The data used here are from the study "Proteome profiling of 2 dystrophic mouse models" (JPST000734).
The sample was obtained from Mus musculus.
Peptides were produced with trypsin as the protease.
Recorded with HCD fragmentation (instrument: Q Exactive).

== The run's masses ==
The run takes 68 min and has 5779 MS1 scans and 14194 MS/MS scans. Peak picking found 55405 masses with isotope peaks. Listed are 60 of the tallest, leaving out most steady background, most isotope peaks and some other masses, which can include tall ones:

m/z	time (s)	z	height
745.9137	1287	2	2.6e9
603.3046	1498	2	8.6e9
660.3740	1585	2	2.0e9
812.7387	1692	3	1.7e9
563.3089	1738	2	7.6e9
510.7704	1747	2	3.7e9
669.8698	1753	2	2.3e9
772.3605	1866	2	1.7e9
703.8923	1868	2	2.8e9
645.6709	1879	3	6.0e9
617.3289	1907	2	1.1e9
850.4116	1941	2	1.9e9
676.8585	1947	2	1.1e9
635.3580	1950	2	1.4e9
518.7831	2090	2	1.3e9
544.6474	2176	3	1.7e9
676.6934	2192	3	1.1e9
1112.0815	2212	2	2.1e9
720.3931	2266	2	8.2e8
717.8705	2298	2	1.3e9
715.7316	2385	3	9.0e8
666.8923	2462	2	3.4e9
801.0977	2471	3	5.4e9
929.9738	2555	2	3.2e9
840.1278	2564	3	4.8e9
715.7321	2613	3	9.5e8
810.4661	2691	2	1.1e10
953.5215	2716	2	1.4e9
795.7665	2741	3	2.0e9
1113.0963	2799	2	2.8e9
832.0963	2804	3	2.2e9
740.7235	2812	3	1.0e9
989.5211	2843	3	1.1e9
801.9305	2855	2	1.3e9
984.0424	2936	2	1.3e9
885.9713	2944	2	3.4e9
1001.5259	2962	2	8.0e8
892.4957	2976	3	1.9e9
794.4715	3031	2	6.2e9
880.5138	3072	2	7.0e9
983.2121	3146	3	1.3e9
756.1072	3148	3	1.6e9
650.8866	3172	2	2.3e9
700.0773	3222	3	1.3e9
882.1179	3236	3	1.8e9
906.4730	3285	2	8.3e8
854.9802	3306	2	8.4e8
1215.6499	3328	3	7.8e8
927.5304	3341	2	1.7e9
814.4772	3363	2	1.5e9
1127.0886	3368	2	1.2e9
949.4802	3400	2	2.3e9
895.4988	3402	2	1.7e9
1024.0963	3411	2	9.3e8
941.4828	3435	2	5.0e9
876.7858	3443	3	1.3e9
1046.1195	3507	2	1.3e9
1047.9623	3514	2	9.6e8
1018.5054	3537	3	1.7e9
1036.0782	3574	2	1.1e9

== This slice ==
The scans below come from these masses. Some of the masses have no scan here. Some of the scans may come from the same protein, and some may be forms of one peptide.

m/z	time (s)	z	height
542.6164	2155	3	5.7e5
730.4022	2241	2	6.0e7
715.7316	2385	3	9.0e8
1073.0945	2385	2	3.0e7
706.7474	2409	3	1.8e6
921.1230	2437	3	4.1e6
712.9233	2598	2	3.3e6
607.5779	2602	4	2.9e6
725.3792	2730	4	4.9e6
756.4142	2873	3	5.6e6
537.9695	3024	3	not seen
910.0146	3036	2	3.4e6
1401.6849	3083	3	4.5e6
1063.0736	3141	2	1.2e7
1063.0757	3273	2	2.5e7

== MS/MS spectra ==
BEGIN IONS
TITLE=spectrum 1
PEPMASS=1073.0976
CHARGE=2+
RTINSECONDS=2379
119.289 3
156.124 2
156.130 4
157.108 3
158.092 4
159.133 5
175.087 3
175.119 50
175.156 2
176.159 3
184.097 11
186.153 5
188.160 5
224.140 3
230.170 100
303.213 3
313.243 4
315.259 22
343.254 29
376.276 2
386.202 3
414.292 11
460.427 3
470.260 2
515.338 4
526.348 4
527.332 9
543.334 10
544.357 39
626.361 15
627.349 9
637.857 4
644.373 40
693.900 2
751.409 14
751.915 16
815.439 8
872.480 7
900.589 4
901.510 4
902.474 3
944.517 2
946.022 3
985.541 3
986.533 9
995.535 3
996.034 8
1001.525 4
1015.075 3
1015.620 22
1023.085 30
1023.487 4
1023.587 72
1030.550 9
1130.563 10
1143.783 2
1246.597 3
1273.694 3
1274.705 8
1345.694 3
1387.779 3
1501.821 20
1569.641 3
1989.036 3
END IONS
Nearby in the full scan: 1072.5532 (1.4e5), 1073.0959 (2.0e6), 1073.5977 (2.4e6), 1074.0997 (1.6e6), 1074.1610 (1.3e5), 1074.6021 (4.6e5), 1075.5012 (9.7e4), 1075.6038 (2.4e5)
ID: (tmt)-IAEK(tmt)DEEIDQLK(succ)R, very likely, 85%; else other, long shot, 15%
Protein: Myosin-4 (Myh4, Q5SX39) (or a close relative)
Peak identities: y1-18 (157.108), y1-17 (158.092), y1 (175.119), intact tag (230.170), a1 (315.259), b1 (343.254), y2-17 (386.202), b2 (414.292), internal QLK(succ) (470.260), a3 (515.338), b3 (543.334), y4-18 (626.361), y4-17 (627.349), y4 (644.373), b8^2 (693.900), b9^2 (751.409), b9^2 M+1 (751.915), b10^2 (815.439), y6 (872.480), b4 (900.589), y7 (1001.525), b5 (1015.620), y8 (1130.563), b7 (1273.694), b9 (1501.821)

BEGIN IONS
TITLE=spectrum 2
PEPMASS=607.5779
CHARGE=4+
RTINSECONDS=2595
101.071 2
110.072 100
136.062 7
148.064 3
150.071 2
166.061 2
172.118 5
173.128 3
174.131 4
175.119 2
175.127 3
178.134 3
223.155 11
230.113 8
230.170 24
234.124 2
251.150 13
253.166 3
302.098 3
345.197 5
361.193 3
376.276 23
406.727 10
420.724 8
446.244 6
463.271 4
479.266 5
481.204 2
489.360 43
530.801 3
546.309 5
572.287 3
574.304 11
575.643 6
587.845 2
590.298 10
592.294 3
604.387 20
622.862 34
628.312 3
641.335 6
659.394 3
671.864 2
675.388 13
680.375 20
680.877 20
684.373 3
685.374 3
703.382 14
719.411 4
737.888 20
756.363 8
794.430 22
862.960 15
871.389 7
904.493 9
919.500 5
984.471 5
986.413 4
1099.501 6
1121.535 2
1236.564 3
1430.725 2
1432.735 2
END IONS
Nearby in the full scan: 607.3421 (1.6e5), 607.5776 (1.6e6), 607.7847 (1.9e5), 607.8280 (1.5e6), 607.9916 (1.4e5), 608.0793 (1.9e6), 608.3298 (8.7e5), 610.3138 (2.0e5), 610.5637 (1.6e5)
ID: not identified

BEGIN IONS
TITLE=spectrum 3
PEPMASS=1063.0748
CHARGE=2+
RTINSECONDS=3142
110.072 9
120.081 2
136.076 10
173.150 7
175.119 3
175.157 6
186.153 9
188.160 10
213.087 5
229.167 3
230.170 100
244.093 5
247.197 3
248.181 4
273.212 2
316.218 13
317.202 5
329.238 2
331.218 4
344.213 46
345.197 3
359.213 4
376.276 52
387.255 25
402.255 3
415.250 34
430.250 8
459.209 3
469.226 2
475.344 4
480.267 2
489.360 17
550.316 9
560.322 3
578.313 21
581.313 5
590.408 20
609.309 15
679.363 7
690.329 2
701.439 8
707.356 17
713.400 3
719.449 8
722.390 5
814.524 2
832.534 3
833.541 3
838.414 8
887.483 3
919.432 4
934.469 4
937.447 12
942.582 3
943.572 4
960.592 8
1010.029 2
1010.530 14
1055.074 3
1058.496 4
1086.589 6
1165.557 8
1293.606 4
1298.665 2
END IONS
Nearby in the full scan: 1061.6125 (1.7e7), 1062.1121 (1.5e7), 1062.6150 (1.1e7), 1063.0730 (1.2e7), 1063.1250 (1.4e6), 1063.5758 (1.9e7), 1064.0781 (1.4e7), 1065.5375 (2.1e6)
ID: (tmt)-NAYEE(me)SLDQLETLK(tmt), very likely, 90%
Protein: Myosin-4 (Myh4, Q5SX39) (or a close relative)
Peak identities: immonium Y (136.076), intact tag (230.170), internal DQ (244.093), a1 (316.218), b1 (344.213), y1 (376.276), a2 (387.255), b2 (415.250), internal E(me)SLD (459.209), y2 (489.360), a3 (550.316), b3 (578.313), y3 (590.408), a4 (679.363), b4-17 (690.329), y4-18 (701.439), b4 (707.356), y4 (719.449), y5-18 (814.524), y5 (832.534), y5 M+1 (833.541), b6-18 (919.432), b6 (937.447), y6-18 (942.582), y6-17 (943.572), y6 (960.592), b8 (1165.557), b9 (1293.606)

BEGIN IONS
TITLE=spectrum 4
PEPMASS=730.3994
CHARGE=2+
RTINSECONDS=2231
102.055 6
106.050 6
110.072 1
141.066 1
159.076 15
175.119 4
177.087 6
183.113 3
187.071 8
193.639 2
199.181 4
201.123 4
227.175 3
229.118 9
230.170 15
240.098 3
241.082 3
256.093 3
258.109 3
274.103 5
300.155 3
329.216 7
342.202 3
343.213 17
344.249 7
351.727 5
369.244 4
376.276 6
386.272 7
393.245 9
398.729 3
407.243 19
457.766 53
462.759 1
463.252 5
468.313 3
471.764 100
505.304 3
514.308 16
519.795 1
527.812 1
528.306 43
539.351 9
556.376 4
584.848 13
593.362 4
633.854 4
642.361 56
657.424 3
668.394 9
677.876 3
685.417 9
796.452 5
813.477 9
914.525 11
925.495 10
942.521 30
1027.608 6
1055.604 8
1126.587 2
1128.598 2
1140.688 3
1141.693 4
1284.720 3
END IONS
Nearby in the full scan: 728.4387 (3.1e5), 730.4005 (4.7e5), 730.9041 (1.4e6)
ID: (tmt)-RVAEQELLDAS, near certain, 99%
Protein: Myosin-4 (Myh4, Q5SX39)
Peak identities: immonium E (102.055), y1 (106.050), y2-18 (159.076), y2 (177.087), internal DA (187.071), internal LL-28 (199.181), internal LD-28 (201.123), internal LL (227.175), internal LD (229.118), intact tag (230.170), internal EQ-18 (240.098), internal EQ (258.109), y3-18 (274.103), internal VAE (300.155), internal LLD (342.202), b1 (386.272), b5-17^2 (398.729), b5^2 (407.243), b6-18^2 (462.759), b6-17^2 (463.252), b2-17 (468.313), b6^2 (471.764), b7-17^2 (519.795), b7^2 (528.306), b3-17 (539.351), b3 (556.376), b8^2 (584.848), b9-17^2 (633.854), b9^2 (642.361), a4 (657.424), b4-17 (668.394), b10^2 (677.876), b4 (685.417), b5-17 (796.452), b5 (813.477), a6 (914.525), b6-17 (925.495), b6 (942.521), a7 (1027.608), b7 (1055.604)

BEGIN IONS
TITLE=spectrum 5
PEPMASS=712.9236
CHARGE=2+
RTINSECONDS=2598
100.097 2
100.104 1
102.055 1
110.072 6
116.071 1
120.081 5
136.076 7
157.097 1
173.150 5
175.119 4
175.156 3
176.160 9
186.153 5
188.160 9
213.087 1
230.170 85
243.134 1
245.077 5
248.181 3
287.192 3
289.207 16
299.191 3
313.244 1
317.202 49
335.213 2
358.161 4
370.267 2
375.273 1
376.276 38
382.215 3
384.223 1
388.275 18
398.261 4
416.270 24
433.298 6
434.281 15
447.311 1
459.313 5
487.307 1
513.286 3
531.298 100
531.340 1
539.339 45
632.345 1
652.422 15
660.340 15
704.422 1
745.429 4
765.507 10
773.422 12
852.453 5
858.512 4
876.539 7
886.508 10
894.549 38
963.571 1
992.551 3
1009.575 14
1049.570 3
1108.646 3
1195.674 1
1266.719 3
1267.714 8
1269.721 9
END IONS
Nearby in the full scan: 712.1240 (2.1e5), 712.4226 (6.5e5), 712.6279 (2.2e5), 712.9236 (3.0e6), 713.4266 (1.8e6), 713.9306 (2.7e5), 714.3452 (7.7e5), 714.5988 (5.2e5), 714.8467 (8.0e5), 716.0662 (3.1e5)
ID: (tmt)-SVN(deam)ELIYK(tmt), near certain, 99%
Protein: Large ribosomal subunit protein uL30 (Rpl7, P14148)
Peak identities: immonium E (102.055), immonium Y (136.076), intact tag (230.170), internal EL (243.134), internal N(deam)E (245.077), a1 (289.207), b1 (317.202), internal N(deam)EL (358.161), y1 (376.276), a2 (388.275), b2-18 (398.261), b2 (416.270), b3-18 (513.286), b3 (531.298), y2 (539.339), a4 (632.345), y3 (652.422), b4 (660.340), a5 (745.429), y4 (765.507), b5 (773.422), a6 (858.512), y5-18 (876.539), b6 (886.508), y5 (894.549), y6-17 (992.551), y6 (1009.575), b7 (1049.570), y7 (1108.646)

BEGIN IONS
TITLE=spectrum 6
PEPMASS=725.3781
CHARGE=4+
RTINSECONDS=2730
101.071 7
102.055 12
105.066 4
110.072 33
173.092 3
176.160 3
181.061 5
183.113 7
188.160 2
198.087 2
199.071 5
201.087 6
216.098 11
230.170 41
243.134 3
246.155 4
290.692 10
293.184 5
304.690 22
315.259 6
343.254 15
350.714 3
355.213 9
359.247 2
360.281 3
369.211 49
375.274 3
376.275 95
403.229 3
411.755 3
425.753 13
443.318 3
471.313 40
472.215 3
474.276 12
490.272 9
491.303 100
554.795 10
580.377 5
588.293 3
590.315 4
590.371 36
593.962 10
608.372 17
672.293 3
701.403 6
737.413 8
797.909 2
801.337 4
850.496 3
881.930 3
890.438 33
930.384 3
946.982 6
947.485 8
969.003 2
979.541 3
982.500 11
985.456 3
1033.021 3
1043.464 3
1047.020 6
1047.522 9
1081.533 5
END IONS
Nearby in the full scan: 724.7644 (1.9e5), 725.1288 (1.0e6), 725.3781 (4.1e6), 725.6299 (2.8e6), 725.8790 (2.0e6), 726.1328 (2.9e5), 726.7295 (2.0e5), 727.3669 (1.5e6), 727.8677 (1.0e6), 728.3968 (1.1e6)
ID: (tmt)-IQHELEEAEERADIAESQVN(deam)K(tmt) with an M+1 precursor, very likely, 90%
Protein: Myosin-4 (Myh4, Q5SX39) (or a close relative)
Peak identities: immonium Q (101.071), immonium E (102.055), immonium H (110.072), internal EA-28 (173.092), internal SQ-18 (198.087), internal EA (201.087), internal SQ (216.098), intact tag (230.170), internal EL (243.134), y2^2 (246.155), b3^2 (304.690), a1 (315.259), b1 (343.254), y1-17 (359.247), b4^2 (369.211), y1 (376.275), b5^2 (425.753), a2 (443.318), b2 (471.313), internal ERAD (472.215), y2-17 (474.276), b6^2 (490.272), y2 (491.303), b7^2 (554.795), a3 (580.377), b8^2 (590.315), y3 (590.371), b13^3 (593.962), b3 (608.372), y4-17 (701.403), b4 (737.413), b5 (850.496), b13-17^2 (881.930), b13^2 (890.438), b14^2 (946.982), b14^2 M+1 (947.485), b6 (979.541), b15^2 (982.500), b16^2 (1047.020), b16^2 M+1 (1047.522), b17-18^2 (1081.533)

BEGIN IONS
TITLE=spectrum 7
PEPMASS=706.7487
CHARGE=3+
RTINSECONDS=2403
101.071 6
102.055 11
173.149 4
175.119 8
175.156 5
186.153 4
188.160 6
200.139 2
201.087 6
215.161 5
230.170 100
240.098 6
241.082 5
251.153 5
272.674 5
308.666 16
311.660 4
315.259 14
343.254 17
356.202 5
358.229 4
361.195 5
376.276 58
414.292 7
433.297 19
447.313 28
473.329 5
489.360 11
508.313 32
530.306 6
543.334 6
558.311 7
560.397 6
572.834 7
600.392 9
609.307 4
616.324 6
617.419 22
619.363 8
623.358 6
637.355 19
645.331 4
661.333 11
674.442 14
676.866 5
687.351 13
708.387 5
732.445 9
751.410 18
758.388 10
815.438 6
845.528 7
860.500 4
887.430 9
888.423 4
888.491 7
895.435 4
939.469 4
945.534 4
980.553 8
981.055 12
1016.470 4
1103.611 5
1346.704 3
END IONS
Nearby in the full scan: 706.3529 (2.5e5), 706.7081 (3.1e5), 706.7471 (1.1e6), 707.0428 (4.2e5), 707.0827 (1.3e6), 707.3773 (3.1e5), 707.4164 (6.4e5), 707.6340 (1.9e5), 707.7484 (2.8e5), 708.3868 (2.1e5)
Compared with scan 1, the neutral mass is about 26.96 Da lighter. Shared peaks include scan 1's b1, b2, b3, b9^2 and b10^2. Moved by the same mass: scan 1's y4 to 617.419 (y3 here), y6 to 845.528 (y5 here), y8 to 1103.611 (y7 here).
ID: (tmt)-IAEK(tmt)DEEIDQLK(tmt), near certain, 99%
Protein: Myosin-4 (Myh4, Q5SX39) (or a close relative)
Peak identities: immonium Q (101.071), immonium E (102.055), intact tag (230.170), a1 (315.259), b1 (343.254), y1 (376.276), b2 (414.292), y2 (489.360), b5^2 (508.313), b3 (543.334), b6^2 (572.834), y3-17 (600.392), y3 (617.419), b7^2 (637.355), y4 (732.445), b9^2 (751.410), b10^2 (815.438), y5 (845.528), y11^2 (888.491), y7 (1103.611)

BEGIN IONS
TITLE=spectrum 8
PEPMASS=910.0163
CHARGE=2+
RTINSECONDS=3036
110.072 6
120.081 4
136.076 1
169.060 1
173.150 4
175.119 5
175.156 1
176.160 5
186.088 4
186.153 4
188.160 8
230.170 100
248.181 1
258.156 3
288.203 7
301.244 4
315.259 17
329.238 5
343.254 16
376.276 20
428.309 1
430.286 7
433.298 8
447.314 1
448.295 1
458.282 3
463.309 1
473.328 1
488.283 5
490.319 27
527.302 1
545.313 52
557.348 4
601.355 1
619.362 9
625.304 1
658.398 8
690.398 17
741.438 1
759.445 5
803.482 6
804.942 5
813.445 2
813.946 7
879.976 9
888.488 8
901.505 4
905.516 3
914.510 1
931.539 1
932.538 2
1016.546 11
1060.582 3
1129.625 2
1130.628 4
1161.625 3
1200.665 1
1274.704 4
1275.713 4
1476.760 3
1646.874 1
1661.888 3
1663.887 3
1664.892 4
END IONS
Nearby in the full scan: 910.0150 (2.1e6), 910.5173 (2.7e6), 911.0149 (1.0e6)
ID: (tmt)-ISDLTEQIAEGGK(tmt), near certain, 99%
Protein: Myosin-4 (Myh4, Q5SX39) (or a close relative)
Peak identities: intact tag (230.170), a1 (315.259), b1 (343.254), y1 (376.276), b2 (430.286), y2 (433.298), y3 (490.319), b3-18 (527.302), b3 (545.313), y4-18 (601.355), y4 (619.362), b4 (658.398), y5 (690.398), b5-18 (741.438), b5 (759.445), y6 (803.482), b6 (888.488), p-17^2 (901.505), y7-17 (914.510), y7 (931.539), b7 (1016.546), y8 (1060.582), b8 (1129.625), y9 (1161.625), b9 (1200.665), y10 (1274.704), y10 M+1 (1275.713), y12 (1476.760)

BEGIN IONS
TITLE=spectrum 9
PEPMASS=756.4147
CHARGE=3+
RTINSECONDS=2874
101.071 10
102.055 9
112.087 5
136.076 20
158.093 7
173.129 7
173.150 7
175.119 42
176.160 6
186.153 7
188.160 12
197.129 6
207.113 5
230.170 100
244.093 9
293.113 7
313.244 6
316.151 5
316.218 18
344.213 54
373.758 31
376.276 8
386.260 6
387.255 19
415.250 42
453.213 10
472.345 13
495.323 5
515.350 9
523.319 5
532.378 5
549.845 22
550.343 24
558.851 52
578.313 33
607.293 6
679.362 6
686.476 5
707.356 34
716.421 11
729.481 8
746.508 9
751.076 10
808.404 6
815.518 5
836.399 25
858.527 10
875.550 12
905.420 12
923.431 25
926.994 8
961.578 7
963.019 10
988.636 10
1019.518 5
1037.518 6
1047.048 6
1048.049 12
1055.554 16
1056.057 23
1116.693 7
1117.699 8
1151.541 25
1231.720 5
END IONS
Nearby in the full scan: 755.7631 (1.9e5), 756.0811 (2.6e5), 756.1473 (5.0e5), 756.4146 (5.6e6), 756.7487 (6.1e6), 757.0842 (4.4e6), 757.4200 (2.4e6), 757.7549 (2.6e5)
Relative to scan 3, this peptide measures about 142.09 Da heavier. Shared peaks include scan 3's b1, b2, b3 and b4.
ID: (tmt)-NAYEESLDQLETLK(tmt)R, near certain, 99%
Protein: Myosin-4 (Myh4, Q5SX39) (or a close relative)
Peak identities: immonium Q (101.071), immonium E (102.055), immonium R-17 (112.087), immonium Y (136.076), y1-17 (158.093), y1 (175.119), intact tag (230.170), internal DQ (244.093), internal YE (293.113), internal SLD (316.151), a1 (316.218), b1 (344.213), y4^2 (373.758), a2 (387.255), b2 (415.250), y2-17 (515.350), y2 (532.378), y7-18^2 (549.845), y7-18^2 M+1 (550.343), y7^2 (558.851), b3 (578.313), a4 (679.362), b4 (707.356), y10^2 (716.421), y4-17 (729.481), y4 (746.508), a5 (808.404), b5 (836.399), y5-17 (858.527), y5 (875.550), b6-18 (905.420), b6 (923.431), y13^2 (926.994), y6 (988.636), y7 (1116.693), y7 M+1 (1117.699), b8 (1151.541), y8 (1231.720)

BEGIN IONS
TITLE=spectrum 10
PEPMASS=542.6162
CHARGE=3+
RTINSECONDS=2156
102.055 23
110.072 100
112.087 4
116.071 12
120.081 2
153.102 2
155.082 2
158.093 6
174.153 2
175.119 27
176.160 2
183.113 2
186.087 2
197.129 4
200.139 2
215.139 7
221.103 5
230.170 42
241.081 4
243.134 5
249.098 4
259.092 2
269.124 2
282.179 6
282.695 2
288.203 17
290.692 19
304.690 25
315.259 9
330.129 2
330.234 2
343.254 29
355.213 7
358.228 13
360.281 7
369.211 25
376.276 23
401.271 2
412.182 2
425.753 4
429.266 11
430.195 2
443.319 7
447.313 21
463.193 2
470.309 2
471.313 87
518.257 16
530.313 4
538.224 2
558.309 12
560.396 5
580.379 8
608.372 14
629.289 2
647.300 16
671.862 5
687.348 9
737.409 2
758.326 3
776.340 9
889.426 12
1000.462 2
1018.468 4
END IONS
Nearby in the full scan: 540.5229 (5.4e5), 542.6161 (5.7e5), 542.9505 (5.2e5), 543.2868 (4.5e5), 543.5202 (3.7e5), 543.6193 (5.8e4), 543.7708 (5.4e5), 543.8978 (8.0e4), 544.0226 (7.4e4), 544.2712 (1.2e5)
ID: (tmt)-IQHELEEAE(me)ER, long shot, 30%; else (tmt)-LQHELEEAE(me)ER, long shot, 30%; else (tmt)-IQHELEEAEE(me)R, long shot, 30%
Protein: Myosin-4 (Myh4, Q5SX39) (or a close relative)
Peak identities, assuming the first: immonium E (102.055), immonium H (110.072), immonium R-17 (112.087), y1-17 (158.093), y1 (175.119), internal EL-28 (215.139), intact tag (230.170), internal EE-18 (241.081), internal EL (243.134), internal EE (259.092), b3^2 (304.690), a1 (315.259), internal EEA (330.129), b1 (343.254), b4^2 (369.211), b5^2 (425.753), y3-17 (430.195), a2 (443.319), b2 (471.313), y4 (518.257), a3 (580.379), b3 (608.372), y5-18 (629.289), y5 (647.300), b4 (737.409), y6-18 (758.326), y6 (776.340), y7 (889.426), y8-18 (1000.462), y8 (1018.468)

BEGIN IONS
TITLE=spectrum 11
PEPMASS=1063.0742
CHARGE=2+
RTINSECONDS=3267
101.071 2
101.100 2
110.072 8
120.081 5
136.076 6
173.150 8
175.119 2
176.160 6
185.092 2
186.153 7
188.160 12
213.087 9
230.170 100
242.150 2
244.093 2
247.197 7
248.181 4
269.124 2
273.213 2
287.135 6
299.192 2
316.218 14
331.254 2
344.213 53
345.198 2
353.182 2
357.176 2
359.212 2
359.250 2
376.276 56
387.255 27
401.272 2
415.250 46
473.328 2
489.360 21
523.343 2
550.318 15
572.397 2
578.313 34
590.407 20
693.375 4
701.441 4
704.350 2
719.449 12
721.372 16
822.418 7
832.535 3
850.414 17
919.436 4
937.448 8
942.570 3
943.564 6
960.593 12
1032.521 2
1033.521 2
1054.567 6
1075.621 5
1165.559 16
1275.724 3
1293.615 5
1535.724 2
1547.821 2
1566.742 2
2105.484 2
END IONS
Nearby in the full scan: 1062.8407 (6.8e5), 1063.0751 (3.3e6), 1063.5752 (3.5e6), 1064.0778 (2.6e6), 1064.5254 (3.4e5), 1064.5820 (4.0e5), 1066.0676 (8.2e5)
Same precursor as scan 3, but 2 min later. A modification may sit on another residue here, which would move the fragments between the two sites. Recurring here: that scan's b8, b9, y1, y2, y3, y4, y5 and y6.
ID: (tmt)-NAYE(me)ESLDQLETLK(tmt), very likely, 90%
Protein: Myosin-4 (Myh4, Q5SX39) (or a close relative)
Peak identities: immonium Q (101.071), immonium Y (136.076), intact tag (230.170), internal QL (242.150), internal DQ (244.093), a1 (316.218), b1 (344.213), internal LDQ (357.176), y1-17 (359.250), y1 (376.276), a2 (387.255), b2 (415.250), y2 (489.360), a3 (550.318), y3-18 (572.397), b3 (578.313), y3 (590.407), a4 (693.375), y4-18 (701.441), b4-17 (704.350), y4 (719.449), b4 (721.372), a5 (822.418), y5 (832.535), b5 (850.414), b6-18 (919.436), b6 (937.448), y6-17 (943.564), y6 (960.593), b7-18 (1032.521), b7-18 M+1 (1033.521), p-17^2 (1054.567), y7 (1075.621), b8 (1165.559), y9 (1275.724), b9 (1293.615)

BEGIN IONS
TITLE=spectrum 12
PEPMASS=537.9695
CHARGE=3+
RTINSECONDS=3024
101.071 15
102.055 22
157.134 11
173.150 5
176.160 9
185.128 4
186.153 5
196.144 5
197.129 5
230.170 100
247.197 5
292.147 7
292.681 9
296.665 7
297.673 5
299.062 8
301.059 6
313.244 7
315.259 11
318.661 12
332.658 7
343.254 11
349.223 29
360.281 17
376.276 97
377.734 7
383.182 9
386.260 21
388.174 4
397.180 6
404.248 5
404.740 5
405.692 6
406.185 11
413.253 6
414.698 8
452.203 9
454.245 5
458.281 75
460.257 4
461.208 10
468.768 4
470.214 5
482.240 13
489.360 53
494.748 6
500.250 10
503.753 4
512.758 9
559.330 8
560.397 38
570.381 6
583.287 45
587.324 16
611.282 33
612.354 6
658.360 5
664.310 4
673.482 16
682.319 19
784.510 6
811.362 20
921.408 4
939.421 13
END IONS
ID: (tmt)-LDEAEQLALK(tmt), carrying an aluminium ion in place of three protons (+23.958 Da) at an undetermined site, toss-up, 45%; else (tmt)-LDEAEQIALK(tmt) with an aluminium ion in place of three protons (+23.958 Da); the site is not settled, toss-up, 45%
These differ only by I and L, which have the same mass.
Protein: Myosin-4 (Myh4, Q5SX39) (or a close relative)
Peak identities, assuming the first: immonium Q (101.071), immonium E (102.055), internal LA-28 (157.134), internal LA (185.128), intact tag (230.170), a1 (315.259), b1 (343.254), y1 (376.276), b2 (458.281), y2 (489.360), y3 (560.397), a3 (583.287), b3 (611.282), b4-18 (664.310), y4 (673.482), b4 (682.319), y5-17 (784.510), b5 (811.362), b6-18 (921.408), b6 (939.421)

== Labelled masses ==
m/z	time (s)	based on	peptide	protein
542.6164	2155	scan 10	(tmt)-IQHELEEAE(me)ER (site uncertain)	Myh4 (or a close relative)
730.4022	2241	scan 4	(tmt)-RVAEQELLDAS	Myh4
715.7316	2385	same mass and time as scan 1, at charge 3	(tmt)-IAEK(tmt)DEEIDQLK(succ)R	Myh4 (or a close relative)
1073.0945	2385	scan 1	(tmt)-IAEK(tmt)DEEIDQLK(succ)R	Myh4 (or a close relative)
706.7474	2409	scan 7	(tmt)-IAEK(tmt)DEEIDQLK(tmt)	Myh4 (or a close relative)
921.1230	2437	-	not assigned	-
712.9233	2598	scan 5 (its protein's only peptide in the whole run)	(tmt)-SVN(deam)ELIYK(tmt)	Rpl7 (rests on one peptide)
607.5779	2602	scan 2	not assigned	-
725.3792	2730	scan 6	(tmt)-IQHELEEAEERADIAESQVN(deam)K(tmt) with an M+1 precursor	Myh4 (or a close relative)
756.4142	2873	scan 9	(tmt)-NAYEESLDQLETLK(tmt)R	Myh4 (or a close relative)
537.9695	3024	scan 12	(tmt)-LDEAEQLALK(tmt) plus an aluminium ion in place of three protons (+23.958 Da), site not determined (I or L uncertain)	Myh4 (or a close relative)
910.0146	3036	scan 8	(tmt)-ISDLTEQIAEGGK(tmt)	Myh4 (or a close relative)
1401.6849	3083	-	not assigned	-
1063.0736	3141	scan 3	(tmt)-NAYEE(me)SLDQLETLK(tmt)	Myh4 (or a close relative)
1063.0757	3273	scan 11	(tmt)-NAYE(me)ESLDQLETLK(tmt)	Myh4 (or a close relative)

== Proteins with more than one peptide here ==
- Scans 1, 3, 4, 6, 7, 8, 9, 10, 11 and 12: 9 peptides of Myosin-4 (Myh4, Q5SX39). These scans cover residues 1490-1504, 1513-1525, 1580-1592, 1704-1714, 1801-1810 and 1903-1923 of its 1939 residues. 8 of the peptides could also come from a close relative.